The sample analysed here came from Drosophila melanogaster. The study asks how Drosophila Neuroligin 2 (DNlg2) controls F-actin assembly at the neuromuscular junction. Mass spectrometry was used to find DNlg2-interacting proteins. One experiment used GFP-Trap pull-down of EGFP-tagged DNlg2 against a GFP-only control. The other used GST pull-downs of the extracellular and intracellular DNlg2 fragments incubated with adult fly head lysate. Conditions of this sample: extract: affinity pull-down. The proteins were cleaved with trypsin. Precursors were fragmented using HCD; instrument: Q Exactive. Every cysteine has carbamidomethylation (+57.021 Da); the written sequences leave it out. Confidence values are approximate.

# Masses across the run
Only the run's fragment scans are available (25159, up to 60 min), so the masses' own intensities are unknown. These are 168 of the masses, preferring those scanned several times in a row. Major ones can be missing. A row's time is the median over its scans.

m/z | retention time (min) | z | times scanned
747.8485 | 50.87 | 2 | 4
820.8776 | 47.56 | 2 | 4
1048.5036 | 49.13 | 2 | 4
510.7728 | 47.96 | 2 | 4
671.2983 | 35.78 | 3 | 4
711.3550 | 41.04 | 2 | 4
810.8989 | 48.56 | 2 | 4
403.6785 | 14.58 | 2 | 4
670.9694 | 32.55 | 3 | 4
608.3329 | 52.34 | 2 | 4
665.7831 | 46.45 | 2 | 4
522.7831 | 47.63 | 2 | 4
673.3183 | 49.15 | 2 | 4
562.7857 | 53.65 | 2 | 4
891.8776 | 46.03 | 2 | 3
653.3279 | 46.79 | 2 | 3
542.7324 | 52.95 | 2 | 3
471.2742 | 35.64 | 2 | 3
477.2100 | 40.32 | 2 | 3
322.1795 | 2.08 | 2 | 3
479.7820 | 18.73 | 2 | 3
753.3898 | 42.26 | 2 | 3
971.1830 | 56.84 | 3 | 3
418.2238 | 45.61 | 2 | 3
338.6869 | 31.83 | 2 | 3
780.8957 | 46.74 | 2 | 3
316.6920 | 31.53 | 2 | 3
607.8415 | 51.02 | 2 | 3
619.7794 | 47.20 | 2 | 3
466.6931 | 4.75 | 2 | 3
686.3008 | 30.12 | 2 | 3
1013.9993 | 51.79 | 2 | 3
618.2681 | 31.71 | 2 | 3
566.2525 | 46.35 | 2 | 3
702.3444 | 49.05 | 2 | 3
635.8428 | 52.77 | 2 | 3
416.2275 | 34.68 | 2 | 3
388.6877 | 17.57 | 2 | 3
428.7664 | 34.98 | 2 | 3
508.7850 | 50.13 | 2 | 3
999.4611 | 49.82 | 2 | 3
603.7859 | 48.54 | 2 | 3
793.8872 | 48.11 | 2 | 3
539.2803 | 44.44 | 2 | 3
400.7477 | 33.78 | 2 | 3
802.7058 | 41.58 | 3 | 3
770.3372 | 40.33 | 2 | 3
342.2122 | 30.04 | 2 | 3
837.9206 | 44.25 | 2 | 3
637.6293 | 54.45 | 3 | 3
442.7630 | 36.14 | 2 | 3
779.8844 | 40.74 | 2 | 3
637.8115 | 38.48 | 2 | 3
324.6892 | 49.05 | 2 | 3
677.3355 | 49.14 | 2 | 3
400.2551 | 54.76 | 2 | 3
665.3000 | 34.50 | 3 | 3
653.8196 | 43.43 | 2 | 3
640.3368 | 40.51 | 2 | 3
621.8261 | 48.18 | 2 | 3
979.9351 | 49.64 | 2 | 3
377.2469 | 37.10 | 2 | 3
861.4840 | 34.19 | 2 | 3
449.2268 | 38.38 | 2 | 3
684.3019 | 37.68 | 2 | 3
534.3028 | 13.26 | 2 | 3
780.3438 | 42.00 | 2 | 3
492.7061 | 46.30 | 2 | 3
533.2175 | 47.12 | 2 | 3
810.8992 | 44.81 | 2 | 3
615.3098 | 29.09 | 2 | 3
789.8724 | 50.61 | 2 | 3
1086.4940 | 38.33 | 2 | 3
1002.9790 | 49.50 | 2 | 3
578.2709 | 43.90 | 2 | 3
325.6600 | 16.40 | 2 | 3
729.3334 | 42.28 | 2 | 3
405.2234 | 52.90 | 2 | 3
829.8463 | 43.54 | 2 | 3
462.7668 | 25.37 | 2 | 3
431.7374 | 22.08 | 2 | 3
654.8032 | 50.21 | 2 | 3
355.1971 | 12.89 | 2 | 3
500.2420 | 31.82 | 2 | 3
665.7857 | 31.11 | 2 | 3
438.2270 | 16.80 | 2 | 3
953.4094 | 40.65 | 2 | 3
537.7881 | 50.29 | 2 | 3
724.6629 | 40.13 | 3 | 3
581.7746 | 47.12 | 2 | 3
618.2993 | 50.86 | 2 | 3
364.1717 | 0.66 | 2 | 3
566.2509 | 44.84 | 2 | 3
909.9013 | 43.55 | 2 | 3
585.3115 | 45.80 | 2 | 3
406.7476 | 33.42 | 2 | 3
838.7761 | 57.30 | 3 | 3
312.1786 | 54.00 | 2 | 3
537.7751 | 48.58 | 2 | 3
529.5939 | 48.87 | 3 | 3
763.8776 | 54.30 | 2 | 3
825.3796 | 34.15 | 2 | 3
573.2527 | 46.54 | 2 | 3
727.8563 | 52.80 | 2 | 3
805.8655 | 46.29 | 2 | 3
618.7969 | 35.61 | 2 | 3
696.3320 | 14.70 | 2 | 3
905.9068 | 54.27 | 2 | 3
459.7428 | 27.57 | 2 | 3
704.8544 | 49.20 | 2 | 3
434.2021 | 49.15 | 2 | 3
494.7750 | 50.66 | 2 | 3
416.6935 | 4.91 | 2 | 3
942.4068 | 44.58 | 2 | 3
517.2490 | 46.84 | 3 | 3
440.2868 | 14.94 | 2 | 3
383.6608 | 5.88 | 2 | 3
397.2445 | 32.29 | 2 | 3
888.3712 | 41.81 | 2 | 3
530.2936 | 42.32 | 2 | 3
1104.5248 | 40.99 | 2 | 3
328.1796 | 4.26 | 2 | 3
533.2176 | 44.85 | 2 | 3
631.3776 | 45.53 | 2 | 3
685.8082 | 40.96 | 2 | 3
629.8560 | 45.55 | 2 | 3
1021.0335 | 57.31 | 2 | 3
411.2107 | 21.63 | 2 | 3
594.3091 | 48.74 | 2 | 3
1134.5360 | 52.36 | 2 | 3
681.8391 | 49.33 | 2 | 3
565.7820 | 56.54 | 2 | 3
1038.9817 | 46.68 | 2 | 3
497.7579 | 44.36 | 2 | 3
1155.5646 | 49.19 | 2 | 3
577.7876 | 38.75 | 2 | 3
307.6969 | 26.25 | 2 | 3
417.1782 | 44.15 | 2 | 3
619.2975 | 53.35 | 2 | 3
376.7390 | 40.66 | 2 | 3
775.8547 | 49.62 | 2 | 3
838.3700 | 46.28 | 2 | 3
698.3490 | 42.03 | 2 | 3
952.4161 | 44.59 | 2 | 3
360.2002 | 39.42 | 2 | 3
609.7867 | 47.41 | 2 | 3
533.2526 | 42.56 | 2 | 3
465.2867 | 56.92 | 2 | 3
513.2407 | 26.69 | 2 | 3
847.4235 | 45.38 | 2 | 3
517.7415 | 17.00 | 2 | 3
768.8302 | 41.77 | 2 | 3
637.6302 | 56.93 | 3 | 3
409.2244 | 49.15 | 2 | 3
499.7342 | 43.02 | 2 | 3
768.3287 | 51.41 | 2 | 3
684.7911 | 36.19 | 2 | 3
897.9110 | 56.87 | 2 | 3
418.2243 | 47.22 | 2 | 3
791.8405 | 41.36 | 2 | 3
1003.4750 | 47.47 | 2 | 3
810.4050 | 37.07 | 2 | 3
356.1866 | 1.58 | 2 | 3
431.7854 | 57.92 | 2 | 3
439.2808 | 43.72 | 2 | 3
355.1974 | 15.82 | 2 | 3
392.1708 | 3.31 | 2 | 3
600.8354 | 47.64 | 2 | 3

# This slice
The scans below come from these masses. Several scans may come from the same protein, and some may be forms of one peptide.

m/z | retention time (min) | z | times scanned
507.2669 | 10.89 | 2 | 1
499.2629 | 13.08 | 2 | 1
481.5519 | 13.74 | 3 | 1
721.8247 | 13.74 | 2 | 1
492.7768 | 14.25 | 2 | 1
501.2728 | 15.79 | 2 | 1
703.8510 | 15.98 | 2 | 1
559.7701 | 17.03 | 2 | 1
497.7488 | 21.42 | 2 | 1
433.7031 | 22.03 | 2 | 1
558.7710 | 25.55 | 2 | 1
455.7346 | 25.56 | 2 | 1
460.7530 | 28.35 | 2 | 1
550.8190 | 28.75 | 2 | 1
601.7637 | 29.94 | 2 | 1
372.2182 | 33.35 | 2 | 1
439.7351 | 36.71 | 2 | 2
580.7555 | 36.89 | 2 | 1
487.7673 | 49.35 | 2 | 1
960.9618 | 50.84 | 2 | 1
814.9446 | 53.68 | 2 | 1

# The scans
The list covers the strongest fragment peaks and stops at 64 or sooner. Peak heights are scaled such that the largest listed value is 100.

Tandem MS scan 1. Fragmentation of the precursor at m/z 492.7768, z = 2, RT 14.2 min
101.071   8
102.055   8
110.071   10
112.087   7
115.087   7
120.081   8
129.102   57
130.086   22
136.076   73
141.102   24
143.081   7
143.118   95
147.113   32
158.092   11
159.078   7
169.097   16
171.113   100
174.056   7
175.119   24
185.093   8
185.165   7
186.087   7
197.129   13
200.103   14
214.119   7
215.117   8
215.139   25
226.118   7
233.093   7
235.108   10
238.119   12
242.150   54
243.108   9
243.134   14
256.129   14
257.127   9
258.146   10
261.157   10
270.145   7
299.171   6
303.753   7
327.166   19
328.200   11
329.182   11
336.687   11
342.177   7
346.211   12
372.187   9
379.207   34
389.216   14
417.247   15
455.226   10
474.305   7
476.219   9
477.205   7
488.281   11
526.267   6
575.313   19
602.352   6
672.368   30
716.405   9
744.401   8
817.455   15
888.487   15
Top candidate: AVAAPSAAQAK - 99%
Source protein: Adenylyl cyclase-associated protein (capt, Q9VPX6)
Fragment ions: 147.11 -> y1; 346.21 -> y3; 417.25 -> y4; 488.28 -> y5; 575.31 -> y6; 672.37 -> y7; 336.69 -> y7²⁺; 171.11 -> b2; 242.15 -> b3; 129.10 -> y1-H2O; 130.09 -> y1-NH3; 328.20 -> y3-H2O; 329.18 -> y3-NH3; 143.12 -> a2; 238.12 -> int APS-H2O; 256.13 -> int APS; 327.17 -> int AAPS; 342.18 -> int AAQA; 455.23 -> int PSAAQ; 101.07 -> imm. Q

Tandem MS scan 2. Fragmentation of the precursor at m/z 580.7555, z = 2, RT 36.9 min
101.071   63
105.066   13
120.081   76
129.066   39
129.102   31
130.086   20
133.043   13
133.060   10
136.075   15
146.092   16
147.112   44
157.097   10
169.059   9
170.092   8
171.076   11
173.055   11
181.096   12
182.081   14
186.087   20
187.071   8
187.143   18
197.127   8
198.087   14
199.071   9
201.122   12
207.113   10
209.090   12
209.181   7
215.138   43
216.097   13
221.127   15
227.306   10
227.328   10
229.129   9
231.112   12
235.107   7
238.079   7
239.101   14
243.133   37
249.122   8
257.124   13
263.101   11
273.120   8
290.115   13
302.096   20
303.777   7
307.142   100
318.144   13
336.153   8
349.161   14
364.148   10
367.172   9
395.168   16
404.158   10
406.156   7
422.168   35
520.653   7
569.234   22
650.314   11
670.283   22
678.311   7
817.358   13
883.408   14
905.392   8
Top candidate: AGQSFTFDCK - 99%
Source protein: Bent, isoform F (bt, D1YSG0)
Fragment ions: 147.11 -> y1; 307.14 -> y2; 422.17 -> y3; 569.23 -> y4; 670.28 -> y5; 817.36 -> y6; 129.07 -> b2; 257.12 -> b3; 129.10 -> y1-H2O; 130.09 -> y1-NH3; 290.12 -> y2-NH3; 404.16 -> y3-H2O; 101.07 -> a2; 229.13 -> a3; 186.09 -> int GQ; 198.09 -> int QS-H2O; 207.11 -> int SF-CO; 216.10 -> int QS; 221.13 -> int FT-CO; 231.11 -> int FT-H2O; 235.11 -> int SF; 249.12 -> int FT; 263.10 -> int FD; 273.12 -> int GQS; 318.14 -> int SFT-H2O; 336.15 -> int SFT; 364.15 -> int TFD; 120.08 -> imm. F; 133.04 -> imm. C(cam)

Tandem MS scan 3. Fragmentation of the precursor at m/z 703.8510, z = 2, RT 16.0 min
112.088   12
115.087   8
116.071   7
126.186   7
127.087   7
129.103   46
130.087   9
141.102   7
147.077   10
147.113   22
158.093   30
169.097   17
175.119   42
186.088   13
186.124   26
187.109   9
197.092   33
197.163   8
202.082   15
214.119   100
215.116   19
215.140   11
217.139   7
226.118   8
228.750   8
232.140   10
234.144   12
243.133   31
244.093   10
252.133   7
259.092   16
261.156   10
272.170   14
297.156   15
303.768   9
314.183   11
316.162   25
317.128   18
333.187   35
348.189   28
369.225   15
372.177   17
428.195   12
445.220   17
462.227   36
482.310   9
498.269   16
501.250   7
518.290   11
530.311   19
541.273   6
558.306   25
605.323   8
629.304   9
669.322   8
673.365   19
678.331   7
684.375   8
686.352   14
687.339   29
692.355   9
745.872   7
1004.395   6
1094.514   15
Top candidate: VNVSNSNSSGISNK - 90%
Source protein: Bent, isoform F (bt, D1YSG0)
Fragment ions: 147.11 -> y1; 261.16 -> y2; 348.19 -> y3; 518.29 -> y5; 605.32 -> y6; 692.36 -> y7; 1094.51 -> y11; 214.12 -> b2; 129.10 -> y1-H2O; 130.09 -> y1-NH3; 197.09 -> b2-NH3; 186.12 -> a2

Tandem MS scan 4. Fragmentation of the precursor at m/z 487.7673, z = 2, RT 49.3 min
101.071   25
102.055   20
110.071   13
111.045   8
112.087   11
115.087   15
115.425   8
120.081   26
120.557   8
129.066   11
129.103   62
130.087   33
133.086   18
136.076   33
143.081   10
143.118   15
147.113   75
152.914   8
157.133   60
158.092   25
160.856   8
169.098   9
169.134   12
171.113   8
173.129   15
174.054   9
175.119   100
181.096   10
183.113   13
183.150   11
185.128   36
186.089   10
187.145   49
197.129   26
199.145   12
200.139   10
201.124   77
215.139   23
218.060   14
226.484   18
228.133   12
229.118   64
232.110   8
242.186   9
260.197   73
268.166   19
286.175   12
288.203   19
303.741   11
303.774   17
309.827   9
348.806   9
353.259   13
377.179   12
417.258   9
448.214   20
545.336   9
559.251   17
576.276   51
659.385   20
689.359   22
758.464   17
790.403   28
Top candidate: ALTIQASDR - 99%
Source protein: Very long-chain specific acyl-CoA dehydrogenase, mitochondrial (CG7461-RB, C9QPI7)
Fragment ions: 175.12 -> y1; 377.18 -> y3; 448.21 -> y4; 576.28 -> y5; 689.36 -> y6; 790.40 -> y7; 185.13 -> b2; 286.18 -> b3; 158.09 -> y1-NH3; 559.25 -> y5-NH3; 268.17 -> b3-H2O; 157.13 -> a2; 101.07 -> imm. Q; 112.09 -> imm. R-NH3

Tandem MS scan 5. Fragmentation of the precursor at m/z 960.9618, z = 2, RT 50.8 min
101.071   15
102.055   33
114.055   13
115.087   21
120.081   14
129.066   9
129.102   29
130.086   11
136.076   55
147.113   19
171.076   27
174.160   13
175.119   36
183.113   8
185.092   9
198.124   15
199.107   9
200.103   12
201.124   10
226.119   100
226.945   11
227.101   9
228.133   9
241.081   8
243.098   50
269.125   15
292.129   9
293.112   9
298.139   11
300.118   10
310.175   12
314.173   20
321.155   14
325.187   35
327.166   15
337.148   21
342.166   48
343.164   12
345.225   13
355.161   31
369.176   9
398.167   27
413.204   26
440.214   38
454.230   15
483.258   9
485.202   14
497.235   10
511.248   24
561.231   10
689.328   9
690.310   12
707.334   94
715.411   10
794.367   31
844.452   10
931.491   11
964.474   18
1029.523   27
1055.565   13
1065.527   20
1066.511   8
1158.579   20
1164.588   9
Top candidate: STEPQVDVTGLSPGNEYK - 90%
Source protein: Bent, isoform F (bt, D1YSG0)
Fragment ions: 147.11 -> y1; 310.18 -> y2; 707.33 -> y6; 794.37 -> y7; 964.47 -> y9; 1065.53 -> y10; 1164.59 -> y11; 129.10 -> y1-H2O; 130.09 -> y1-NH3; 689.33 -> y6-H2O; 690.31 -> y6-NH3; 171.08 -> b2-H2O; 300.12 -> b3-H2O; 269.13 -> int PGN; 314.17 -> int VDV; 325.19 -> int PQV; 337.15 -> int EPQ-H2O; 355.16 -> int EPQ; 398.17 -> int PGNE; 440.21 -> int PQVD; 454.23 -> int EPQV; 561.23 -> int PGNEY; 101.07 -> imm. Q; 102.06 -> imm. E; 136.08 -> imm. Y

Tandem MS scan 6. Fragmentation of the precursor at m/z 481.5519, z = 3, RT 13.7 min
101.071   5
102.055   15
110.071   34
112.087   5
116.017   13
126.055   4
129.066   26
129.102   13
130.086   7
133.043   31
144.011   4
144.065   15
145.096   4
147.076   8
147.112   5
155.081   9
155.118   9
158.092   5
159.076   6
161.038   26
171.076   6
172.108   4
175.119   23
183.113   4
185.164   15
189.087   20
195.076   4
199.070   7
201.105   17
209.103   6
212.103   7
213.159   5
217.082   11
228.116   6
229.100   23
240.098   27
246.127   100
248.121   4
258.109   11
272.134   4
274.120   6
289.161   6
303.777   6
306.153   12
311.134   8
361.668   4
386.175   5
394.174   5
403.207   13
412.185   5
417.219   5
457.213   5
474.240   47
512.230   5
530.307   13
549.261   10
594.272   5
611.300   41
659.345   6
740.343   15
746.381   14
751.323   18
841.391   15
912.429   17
Top candidate: CIEQATEHANNR - 99%
Source protein: Very long-chain specific acyl-CoA dehydrogenase, mitochondrial (CG7461-RB, C9QPI7)
Fragment ions: 175.12 -> y1; 289.16 -> y2; 403.21 -> y3; 474.24 -> y4; 611.30 -> y5; 306.15 -> y5²⁺; 740.34 -> y6; 841.39 -> y7; 912.43 -> y8; 274.12 -> b2; 158.09 -> y1-NH3; 272.13 -> y2-NH3; 386.18 -> y3-NH3; 457.21 -> y4-NH3; 594.27 -> y5-NH3; 361.67 -> y6-H2O²⁺; 512.23 -> y9-NH3²⁺; 133.04 -> a1; 246.13 -> a2; 209.10 -> int HA; 240.10 -> int EQ-H2O; 258.11 -> int EQ; 101.07 -> imm. Q; 102.06 -> imm. E; 110.07 -> imm. H; 112.09 -> imm. R-NH3

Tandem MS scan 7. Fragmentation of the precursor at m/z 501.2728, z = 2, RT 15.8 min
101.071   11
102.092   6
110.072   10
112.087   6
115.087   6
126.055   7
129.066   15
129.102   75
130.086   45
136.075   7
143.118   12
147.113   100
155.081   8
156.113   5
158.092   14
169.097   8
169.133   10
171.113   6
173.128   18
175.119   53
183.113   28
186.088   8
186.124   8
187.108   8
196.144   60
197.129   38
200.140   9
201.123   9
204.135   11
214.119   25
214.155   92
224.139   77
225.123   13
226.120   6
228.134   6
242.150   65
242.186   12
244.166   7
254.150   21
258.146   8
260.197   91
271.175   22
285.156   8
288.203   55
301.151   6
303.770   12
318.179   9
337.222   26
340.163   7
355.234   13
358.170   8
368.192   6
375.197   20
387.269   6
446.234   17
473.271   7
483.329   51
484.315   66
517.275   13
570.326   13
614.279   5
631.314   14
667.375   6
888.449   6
Top candidate: ISAVNAAGNGK - 99%
Source protein: Bent, isoform F (bt, D1YSG0)
Fragment ions: 147.11 -> y1; 204.14 -> y2; 318.18 -> y3; 375.20 -> y4; 446.23 -> y5; 517.28 -> y6; 631.31 -> y7; 888.45 -> y10; 201.12 -> b2; 129.10 -> y1-H2O; 130.09 -> y1-NH3; 186.12 -> y2-H2O; 187.11 -> y2-NH3; 301.15 -> y3-NH3; 358.17 -> y4-NH3; 614.28 -> y7-NH3; 183.11 -> b2-H2O; 254.15 -> b3-H2O; 173.13 -> a2; 244.17 -> a3; 258.15 -> int SAV; 285.16 -> int AVN

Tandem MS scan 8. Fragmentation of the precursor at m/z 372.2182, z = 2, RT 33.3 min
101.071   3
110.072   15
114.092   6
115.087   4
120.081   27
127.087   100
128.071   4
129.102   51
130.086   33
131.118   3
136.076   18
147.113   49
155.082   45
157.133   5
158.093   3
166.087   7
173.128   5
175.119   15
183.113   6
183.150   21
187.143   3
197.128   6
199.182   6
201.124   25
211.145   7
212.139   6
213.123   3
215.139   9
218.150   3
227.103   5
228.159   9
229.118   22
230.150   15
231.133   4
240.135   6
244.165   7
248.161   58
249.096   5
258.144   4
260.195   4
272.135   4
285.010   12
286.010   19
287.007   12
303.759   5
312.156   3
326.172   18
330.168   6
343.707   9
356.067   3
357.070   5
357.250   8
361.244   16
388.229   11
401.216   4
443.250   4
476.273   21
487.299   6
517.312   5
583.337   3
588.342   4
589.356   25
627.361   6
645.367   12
Top candidate: GPLDITK - 99%
Source protein: Bent, isoform F (bt, D1YSG0)
Fragment ions: 147.11 -> y1; 248.16 -> y2; 361.24 -> y3; 476.27 -> y4; 589.36 -> y5; 343.71 -> y6²⁺; 155.08 -> b2; 129.10 -> y1-H2O; 130.09 -> y1-NH3; 230.15 -> y2-H2O; 231.13 -> y2-NH3; 127.09 -> a2; 183.15 -> int PL-CO; 187.14 -> int IT-CO; 197.13 -> int IT-H2O; 201.12 -> int LD-CO; 211.15 -> int PL; 215.14 -> int IT; 229.12 -> int LD; 312.16 -> int DIT-H2O; 326.17 -> int PLD; 330.17 -> int DIT; 443.25 -> int LDIT

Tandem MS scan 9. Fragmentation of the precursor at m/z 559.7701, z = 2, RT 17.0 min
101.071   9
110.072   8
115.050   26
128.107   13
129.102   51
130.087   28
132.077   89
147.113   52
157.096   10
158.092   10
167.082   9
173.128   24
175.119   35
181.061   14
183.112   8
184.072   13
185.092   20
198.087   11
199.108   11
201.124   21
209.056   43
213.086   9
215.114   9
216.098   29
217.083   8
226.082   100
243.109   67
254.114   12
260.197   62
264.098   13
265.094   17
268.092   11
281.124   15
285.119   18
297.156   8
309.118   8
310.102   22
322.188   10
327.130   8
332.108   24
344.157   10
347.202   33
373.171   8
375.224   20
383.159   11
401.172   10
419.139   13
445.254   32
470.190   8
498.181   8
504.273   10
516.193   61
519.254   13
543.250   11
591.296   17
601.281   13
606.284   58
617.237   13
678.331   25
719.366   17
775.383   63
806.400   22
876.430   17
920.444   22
Top candidate: NQTPSSEDLK - 99%
Source protein: Trehalase (Treh, Q9W2M2)
Fragment ions: 147.11 -> y1; 260.20 -> y2; 375.22 -> y3; 591.30 -> y5; 678.33 -> y6; 775.38 -> y7; 876.43 -> y8; 243.11 -> b2; 344.16 -> b3; 129.10 -> y1-H2O; 130.09 -> y1-NH3; 226.08 -> b2-NH3; 327.13 -> b3-NH3; 215.11 -> a2; 332.11 -> int SED; 373.17 -> int TPSS; 419.14 -> int SSED; 516.19 -> int PSSED; 101.07 -> imm. Q

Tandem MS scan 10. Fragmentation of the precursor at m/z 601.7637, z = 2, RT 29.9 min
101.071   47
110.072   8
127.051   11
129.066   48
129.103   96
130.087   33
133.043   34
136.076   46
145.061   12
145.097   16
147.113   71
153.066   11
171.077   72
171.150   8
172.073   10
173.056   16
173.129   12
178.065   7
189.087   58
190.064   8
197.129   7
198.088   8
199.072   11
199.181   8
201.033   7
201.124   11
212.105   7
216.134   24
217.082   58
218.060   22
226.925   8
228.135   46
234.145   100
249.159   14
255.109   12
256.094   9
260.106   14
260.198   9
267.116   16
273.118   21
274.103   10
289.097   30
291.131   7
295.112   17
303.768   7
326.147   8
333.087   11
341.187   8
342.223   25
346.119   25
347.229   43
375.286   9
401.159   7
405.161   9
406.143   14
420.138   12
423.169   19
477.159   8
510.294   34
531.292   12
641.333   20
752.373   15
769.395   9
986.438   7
Top candidate: TDGCQMYLSK - 99%
Source protein: Adenylyl cyclase-associated protein (capt, Q9VPX6)
Fragment ions: 147.11 -> y1; 234.15 -> y2; 347.23 -> y3; 510.29 -> y4; 641.33 -> y5; 769.40 -> y6; 986.44 -> y8; 217.08 -> b2; 274.10 -> b3; 129.10 -> y1-H2O; 130.09 -> y1-NH3; 216.13 -> y2-H2O; 752.37 -> y6-NH3; 199.07 -> b2-H2O; 256.09 -> b3-H2O; 189.09 -> a2; 333.09 -> int DGC; 346.12 -> int GCQ; 420.14 -> int CQM; 423.17 -> int QMY; 477.16 -> int GCQM; 101.07 -> imm. Q; 133.04 -> imm. C(cam); 136.08 -> imm. Y

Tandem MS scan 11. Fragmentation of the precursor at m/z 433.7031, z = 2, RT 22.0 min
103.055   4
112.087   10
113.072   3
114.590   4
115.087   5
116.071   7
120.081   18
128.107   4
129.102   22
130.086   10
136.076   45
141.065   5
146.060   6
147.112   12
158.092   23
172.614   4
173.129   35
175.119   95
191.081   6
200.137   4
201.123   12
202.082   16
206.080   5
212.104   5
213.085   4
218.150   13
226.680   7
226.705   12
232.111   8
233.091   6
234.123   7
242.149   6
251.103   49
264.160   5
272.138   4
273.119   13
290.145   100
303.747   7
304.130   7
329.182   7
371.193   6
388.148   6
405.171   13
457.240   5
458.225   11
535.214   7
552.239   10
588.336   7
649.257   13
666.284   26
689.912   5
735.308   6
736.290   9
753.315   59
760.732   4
Top candidate: ISNFDDR - 99%
Source protein: Bent, isoform F (bt, D1YSG0)
Fragment ions: 175.12 -> y1; 290.15 -> y2; 405.17 -> y3; 552.24 -> y4; 666.28 -> y5; 753.32 -> y6; 201.12 -> b2; 158.09 -> y1-NH3; 272.14 -> y2-H2O; 273.12 -> y2-NH3; 388.15 -> y3-NH3; 535.21 -> y4-NH3; 649.26 -> y5-NH3; 735.31 -> y6-H2O; 736.29 -> y6-NH3; 173.13 -> a2; 202.08 -> int SN; 112.09 -> imm. R-NH3; 120.08 -> imm. F

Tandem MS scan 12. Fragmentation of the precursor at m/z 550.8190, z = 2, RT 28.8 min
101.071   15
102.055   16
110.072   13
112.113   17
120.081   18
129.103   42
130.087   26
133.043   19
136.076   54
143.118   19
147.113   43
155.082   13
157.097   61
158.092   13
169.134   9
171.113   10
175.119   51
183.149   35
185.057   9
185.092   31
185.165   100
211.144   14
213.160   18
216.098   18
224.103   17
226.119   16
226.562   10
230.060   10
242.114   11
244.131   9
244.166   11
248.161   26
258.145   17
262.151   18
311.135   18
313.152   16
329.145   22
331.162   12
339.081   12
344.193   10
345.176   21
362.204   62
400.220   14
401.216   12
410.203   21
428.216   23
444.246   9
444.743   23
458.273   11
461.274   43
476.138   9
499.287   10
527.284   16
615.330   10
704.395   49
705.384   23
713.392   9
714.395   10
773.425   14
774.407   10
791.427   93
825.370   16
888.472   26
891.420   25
Top candidate: VLPSGSVVNTK - 99%
Source protein: Babos, isoform A (babos, Q9W258)
Fragment ions: 147.11 -> y1; 248.16 -> y2; 362.20 -> y3; 461.27 -> y4; 704.40 -> y7; 791.43 -> y8; 888.47 -> y9; 444.74 -> y9²⁺; 213.16 -> b2; 129.10 -> y1-H2O; 130.09 -> y1-NH3; 344.19 -> y3-H2O; 345.18 -> y3-NH3; 444.25 -> y4-NH3; 774.41 -> y8-NH3; 185.17 -> a2; 224.10 -> int PSG-H2O; 226.12 -> int GSV-H2O; 242.11 -> int PSG; 244.13 -> int GSV; 329.15 -> int PSGS; 331.16 -> int SGSV; 400.22 -> int SVVN; 428.22 -> int PSGSV; 527.28 -> int PSGSVV

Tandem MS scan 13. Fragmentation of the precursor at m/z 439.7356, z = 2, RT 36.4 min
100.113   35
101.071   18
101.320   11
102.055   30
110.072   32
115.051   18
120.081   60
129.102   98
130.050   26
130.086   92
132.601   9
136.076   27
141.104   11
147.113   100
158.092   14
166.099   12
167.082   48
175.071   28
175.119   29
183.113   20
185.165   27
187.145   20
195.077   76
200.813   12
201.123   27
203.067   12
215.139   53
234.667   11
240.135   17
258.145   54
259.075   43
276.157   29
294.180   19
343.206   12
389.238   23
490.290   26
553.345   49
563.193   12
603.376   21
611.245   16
Top candidate: not identified

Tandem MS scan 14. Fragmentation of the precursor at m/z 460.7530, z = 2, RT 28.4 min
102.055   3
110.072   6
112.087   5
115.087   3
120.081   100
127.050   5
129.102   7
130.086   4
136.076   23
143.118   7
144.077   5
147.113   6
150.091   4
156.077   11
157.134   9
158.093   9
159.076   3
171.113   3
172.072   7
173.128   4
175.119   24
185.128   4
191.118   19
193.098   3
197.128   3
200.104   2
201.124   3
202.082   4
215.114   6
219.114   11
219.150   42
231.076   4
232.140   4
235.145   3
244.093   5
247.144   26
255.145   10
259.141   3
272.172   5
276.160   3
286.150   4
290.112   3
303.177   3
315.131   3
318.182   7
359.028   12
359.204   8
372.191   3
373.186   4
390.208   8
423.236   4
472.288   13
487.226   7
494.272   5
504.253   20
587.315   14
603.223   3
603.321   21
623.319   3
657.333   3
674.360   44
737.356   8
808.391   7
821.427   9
Top candidate: VFAVNSAGR - 99%
Source protein: Bent, isoform F (bt, D1YSG0)
Fragment ions: 175.12 -> y1; 232.14 -> y2; 303.18 -> y3; 390.21 -> y4; 504.25 -> y5; 603.32 -> y6; 674.36 -> y7; 821.43 -> y8; 247.14 -> b2; 318.18 -> b3; 158.09 -> y1-NH3; 215.11 -> y2-NH3; 286.15 -> y3-NH3; 373.19 -> y4-NH3; 487.23 -> y5-NH3; 657.33 -> y7-NH3; 219.15 -> a2; 143.12 -> int AV-CO; 159.08 -> int SA; 171.11 -> int AV; 191.12 -> int FA-CO; 202.08 -> int NS; 219.11 -> int FA; 372.19 -> int AVNS; 112.09 -> imm. R-NH3; 120.08 -> imm. F

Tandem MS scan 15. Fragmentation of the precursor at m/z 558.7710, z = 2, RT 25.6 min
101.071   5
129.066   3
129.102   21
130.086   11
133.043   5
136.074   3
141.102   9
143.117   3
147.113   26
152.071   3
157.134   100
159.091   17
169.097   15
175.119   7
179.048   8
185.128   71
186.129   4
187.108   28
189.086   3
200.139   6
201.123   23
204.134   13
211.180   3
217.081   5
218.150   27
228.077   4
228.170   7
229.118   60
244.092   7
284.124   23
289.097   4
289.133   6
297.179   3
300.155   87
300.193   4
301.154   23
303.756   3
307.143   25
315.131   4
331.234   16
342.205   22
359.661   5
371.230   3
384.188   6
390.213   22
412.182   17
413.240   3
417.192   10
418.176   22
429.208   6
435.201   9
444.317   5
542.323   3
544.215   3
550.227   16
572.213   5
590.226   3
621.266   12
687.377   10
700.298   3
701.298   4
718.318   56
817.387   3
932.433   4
Top candidate: ALDVPADQCK - 99%
Source protein: Bent, isoform F (bt, D1YSG0)
Fragment ions: 147.11 -> y1; 307.14 -> y2; 435.20 -> y3; 550.23 -> y4; 621.27 -> y5; 718.32 -> y6; 359.66 -> y6²⁺; 817.39 -> y7; 185.13 -> b2; 300.16 -> b3; 129.10 -> y1-H2O; 130.09 -> y1-NH3; 289.13 -> y2-H2O; 417.19 -> y3-H2O; 418.18 -> y3-NH3; 701.30 -> y6-NH3; 157.13 -> a2; 141.10 -> int PA-CO; 169.10 -> int PA; 201.12 -> int LD-CO; 229.12 -> int LD; 244.09 -> int DQ; 284.12 -> int PAD; 289.10 -> int QC; 315.13 -> int ADQ; 412.18 -> int PADQ; 572.21 -> int PADQC; 101.07 -> imm. Q; 133.04 -> imm. C(cam)

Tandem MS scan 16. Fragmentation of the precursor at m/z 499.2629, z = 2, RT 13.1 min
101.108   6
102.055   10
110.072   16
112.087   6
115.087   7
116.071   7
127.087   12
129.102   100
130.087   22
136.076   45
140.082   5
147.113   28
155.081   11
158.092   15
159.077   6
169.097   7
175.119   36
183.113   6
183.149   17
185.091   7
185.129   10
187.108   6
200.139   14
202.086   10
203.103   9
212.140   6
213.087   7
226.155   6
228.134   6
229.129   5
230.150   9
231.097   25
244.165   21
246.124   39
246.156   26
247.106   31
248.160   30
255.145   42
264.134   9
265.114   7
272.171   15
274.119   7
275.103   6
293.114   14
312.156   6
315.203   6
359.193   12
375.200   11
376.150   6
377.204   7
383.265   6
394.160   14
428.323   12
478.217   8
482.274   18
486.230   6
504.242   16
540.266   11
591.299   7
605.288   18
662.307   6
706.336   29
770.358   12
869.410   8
Top candidate: KVTEYETK - 99%
Source protein: Trehalase (Treh, Q9W2M2)
Fragment ions: 147.11 -> y1; 248.16 -> y2; 377.20 -> y3; 540.27 -> y4; 770.36 -> y6; 129.10 -> y1-H2O; 130.09 -> y1-NH3; 230.15 -> y2-H2O; 359.19 -> y3-H2O; 101.11 -> a1; 376.15 -> int TEY-H2O; 394.16 -> int TEY; 102.06 -> imm. E; 136.08 -> imm. Y

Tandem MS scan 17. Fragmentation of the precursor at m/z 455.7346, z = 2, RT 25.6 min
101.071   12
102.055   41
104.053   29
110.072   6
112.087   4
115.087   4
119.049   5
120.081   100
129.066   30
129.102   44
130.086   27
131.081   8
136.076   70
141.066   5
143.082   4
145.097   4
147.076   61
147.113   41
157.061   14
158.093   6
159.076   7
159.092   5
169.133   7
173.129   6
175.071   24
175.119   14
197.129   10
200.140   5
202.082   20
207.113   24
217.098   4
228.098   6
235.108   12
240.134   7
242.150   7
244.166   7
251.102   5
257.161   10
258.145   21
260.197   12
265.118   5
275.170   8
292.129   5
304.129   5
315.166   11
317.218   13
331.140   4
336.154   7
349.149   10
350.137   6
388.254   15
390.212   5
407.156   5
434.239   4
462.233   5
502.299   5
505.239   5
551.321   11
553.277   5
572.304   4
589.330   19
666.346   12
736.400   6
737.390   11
Top candidate: SSFSNLQK - 99%
Source protein: Ras-related protein Rab-43 (Rab19, O18339)
Fragment ions: 147.11 -> y1; 275.17 -> y2; 388.25 -> y3; 502.30 -> y4; 589.33 -> y5; 736.40 -> y6; 175.07 -> b2; 129.10 -> y1-H2O; 130.09 -> y1-NH3; 257.16 -> y2-H2O; 258.15 -> y2-NH3; 572.30 -> y5-NH3; 157.06 -> b2-H2O; 304.13 -> b3-H2O; 147.08 -> a2; 315.17 -> int SNL; 331.14 -> int FSN-H2O; 349.15 -> int FSN; 462.23 -> int FSNL; 101.07 -> imm. Q; 120.08 -> imm. F

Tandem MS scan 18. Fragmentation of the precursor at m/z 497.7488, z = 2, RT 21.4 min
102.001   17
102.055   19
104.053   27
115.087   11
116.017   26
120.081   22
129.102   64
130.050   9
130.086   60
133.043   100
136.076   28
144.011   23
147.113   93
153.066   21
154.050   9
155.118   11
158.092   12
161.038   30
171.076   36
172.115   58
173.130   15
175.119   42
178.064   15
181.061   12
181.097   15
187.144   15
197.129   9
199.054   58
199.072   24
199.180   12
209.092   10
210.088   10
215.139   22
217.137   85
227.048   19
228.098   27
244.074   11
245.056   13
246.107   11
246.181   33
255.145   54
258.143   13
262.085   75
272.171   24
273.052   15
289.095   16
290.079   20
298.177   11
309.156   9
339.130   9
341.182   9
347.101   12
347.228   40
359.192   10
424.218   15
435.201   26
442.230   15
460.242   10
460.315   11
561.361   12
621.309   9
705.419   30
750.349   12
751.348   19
Top candidate: CEGSTLTVK - 99%
Source protein: Adenylyl cyclase-associated protein (capt, Q9VPX6)
Fragment ions: 147.11 -> y1; 246.18 -> y2; 347.23 -> y3; 460.32 -> y4; 561.36 -> y5; 705.42 -> y7; 290.08 -> b2; 347.10 -> b3; 129.10 -> y1-H2O; 130.09 -> y1-NH3; 133.04 -> a1; 262.09 -> a2; 228.10 -> int GST-H2O; 246.11 -> int GST; 359.19 -> int GSTL; 102.06 -> imm. E

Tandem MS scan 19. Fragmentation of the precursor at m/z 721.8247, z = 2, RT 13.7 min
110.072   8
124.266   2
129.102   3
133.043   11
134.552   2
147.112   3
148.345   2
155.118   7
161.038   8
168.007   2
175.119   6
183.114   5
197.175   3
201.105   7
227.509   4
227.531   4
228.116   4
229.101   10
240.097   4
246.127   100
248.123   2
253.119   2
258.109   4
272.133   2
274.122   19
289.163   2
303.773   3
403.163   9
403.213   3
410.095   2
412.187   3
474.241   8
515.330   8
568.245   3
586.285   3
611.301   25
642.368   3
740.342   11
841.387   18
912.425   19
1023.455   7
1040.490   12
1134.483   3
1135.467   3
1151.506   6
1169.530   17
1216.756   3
Same neutral mass as scan 6, at another charge and at about the same time. The peaks in common include scan 6's b2, y1, y2, y4, y5, y6, y7 and y8.
Top candidate: CIEQATEHANNR - 99%
Source protein: Very long-chain specific acyl-CoA dehydrogenase, mitochondrial (CG7461-RB, C9QPI7)
Fragment ions: 175.12 -> y1; 289.16 -> y2; 474.24 -> y4; 611.30 -> y5; 740.34 -> y6; 841.39 -> y7; 912.43 -> y8; 1040.49 -> y9; 1169.53 -> y10; 274.12 -> b2; 403.16 -> b3; 272.13 -> y2-NH3; 412.19 -> y7-H2O²⁺; 1023.46 -> y9-NH3; 1151.51 -> y10-H2O; 133.04 -> a1; 246.13 -> a2; 240.10 -> int EQ-H2O; 258.11 -> int EQ; 110.07 -> imm. H

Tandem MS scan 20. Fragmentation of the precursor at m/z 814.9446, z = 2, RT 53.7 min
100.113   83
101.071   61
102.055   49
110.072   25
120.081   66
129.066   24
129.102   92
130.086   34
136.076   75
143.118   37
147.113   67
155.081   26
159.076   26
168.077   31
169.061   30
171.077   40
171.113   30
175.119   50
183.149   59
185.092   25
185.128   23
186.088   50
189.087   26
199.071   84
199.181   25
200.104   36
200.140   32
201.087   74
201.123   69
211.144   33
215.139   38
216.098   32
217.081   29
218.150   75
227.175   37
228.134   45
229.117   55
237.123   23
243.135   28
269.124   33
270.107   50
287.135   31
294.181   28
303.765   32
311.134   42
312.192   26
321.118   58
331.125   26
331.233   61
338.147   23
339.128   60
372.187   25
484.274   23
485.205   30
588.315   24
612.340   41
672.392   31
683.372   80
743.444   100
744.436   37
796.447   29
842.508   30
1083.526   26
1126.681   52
Top candidate: QGTSEPLTTAQAIIAK - 90%
Source protein: Bent, isoform F (bt, D1YSG0)
Fragment ions: 147.11 -> y1; 218.15 -> y2; 331.23 -> y3; 1126.68 -> y11; 186.09 -> b2; 287.14 -> b3; 129.10 -> y1-H2O; 130.09 -> y1-NH3; 200.14 -> y2-H2O; 201.12 -> y2-NH3; 168.08 -> b2-H2O; 169.06 -> b2-NH3; 269.12 -> b3-H2O; 270.11 -> b3-NH3; 101.07 -> a1; 294.18 -> int PLT-H2O; 312.19 -> int PLT; 372.19 -> int TAQA; 484.27 -> int PLTTA; 102.06 -> imm. E

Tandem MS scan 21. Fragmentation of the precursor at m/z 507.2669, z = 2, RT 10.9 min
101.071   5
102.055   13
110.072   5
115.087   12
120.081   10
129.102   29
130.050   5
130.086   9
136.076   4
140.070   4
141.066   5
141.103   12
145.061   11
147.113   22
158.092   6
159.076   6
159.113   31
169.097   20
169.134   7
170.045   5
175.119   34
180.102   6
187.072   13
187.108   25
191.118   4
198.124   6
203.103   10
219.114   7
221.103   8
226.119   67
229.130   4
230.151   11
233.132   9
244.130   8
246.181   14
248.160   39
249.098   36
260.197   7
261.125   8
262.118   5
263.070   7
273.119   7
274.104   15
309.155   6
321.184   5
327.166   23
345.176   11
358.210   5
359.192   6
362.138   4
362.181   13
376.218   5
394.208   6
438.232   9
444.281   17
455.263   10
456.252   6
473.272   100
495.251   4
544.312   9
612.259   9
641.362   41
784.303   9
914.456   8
Top candidate: VSGEPAPQTK - 99%
Source protein: Bent, isoform F (bt, D1YSG0)
Fragment ions: 147.11 -> y1; 248.16 -> y2; 376.22 -> y3; 473.27 -> y4; 544.31 -> y5; 641.36 -> y6; 321.18 -> y6²⁺; 914.46 -> y9; 187.11 -> b2; 244.13 -> b3; 129.10 -> y1-H2O; 130.09 -> y1-NH3; 230.15 -> y2-H2O; 358.21 -> y3-H2O; 359.19 -> y3-NH3; 455.26 -> y4-H2O; 169.10 -> b2-H2O; 226.12 -> b3-H2O; 159.11 -> a2; 145.06 -> int SG; 159.08 -> int GE-CO; 187.07 -> int GE; 274.10 -> int SGE; 309.16 -> int PQT-H2O; 327.17 -> int PQT; 394.21 -> int PAPQ; 101.07 -> imm. Q; 102.06 -> imm. E

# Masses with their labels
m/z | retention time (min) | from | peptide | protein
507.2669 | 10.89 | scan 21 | VSGEPAPQTK | Bent, isoform F (D1YSG0)
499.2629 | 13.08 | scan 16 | KVTEYETK | Treh
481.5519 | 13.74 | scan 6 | CIEQATEHANNR | Very long-chain specific acyl-CoA dehydrogenase, mitochondrial (C9QPI7)
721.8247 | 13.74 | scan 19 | CIEQATEHANNR | Very long-chain specific acyl-CoA dehydrogenase, mitochondrial (C9QPI7)
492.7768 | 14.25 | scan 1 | AVAAPSAAQAK | capt
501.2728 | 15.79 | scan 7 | ISAVNAAGNGK | Bent, isoform F (D1YSG0)
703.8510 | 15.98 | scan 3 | VNVSNSNSSGISNK | Bent, isoform F (D1YSG0)
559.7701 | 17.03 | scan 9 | NQTPSSEDLK | Treh
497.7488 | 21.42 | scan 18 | CEGSTLTVK | capt
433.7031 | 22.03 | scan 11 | ISNFDDR | Bent, isoform F (D1YSG0)
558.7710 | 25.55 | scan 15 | ALDVPADQCK | Bent, isoform F (D1YSG0)
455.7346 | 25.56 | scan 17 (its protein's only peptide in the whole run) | SSFSNLQK | Rab19 (rests on one peptide)
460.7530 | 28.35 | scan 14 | VFAVNSAGR | Bent, isoform F (D1YSG0)
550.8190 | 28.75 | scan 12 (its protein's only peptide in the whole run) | VLPSGSVVNTK | babos (rests on one peptide)
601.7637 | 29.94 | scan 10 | TDGCQMYLSK | capt
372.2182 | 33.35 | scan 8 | GPLDITK | Bent, isoform F (D1YSG0)
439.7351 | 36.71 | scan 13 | unknown | -
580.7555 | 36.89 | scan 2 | AGQSFTFDCK | Bent, isoform F (D1YSG0)
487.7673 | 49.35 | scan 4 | ALTIQASDR | Very long-chain specific acyl-CoA dehydrogenase, mitochondrial (C9QPI7)
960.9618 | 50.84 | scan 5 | STEPQVDVTGLSPGNEYK | Bent, isoform F (D1YSG0)
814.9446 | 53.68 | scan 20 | QGTSEPLTTAQAIIAK | Bent, isoform F (D1YSG0)

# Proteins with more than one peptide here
- Scans 1, 10 and 18: 3 peptides of Adenylyl cyclase-associated protein (capt, Q9VPX6). These scans cover residues 616-626, 664-672 and 721-730 of its 783 residues.
- Scans 2, 3, 5, 7, 8, 11, 14, 15, 20 and 21: 10 peptides of Bent, isoform F (bt, D1YSG0). These scans cover residues 4832-4849, 4927-4936, 4993-5012, 5154-5169, 5325-5331, 5669-5675, 6136-6146, 7225-7233 and 8583-8596 of its 8933 residues.
- Scans 4, 6 and 19: 2 peptides of Very long-chain specific acyl-CoA dehydrogenase, mitochondrial (CG7461-RB, C9QPI7). These scans cover residues 345-356 and 594-602 of its 644 residues.
- Scans 9 and 16: 2 peptides of Trehalase (Treh, Q9W2M2). These scans cover residues 103-112 and 396-403 of its 596 residues.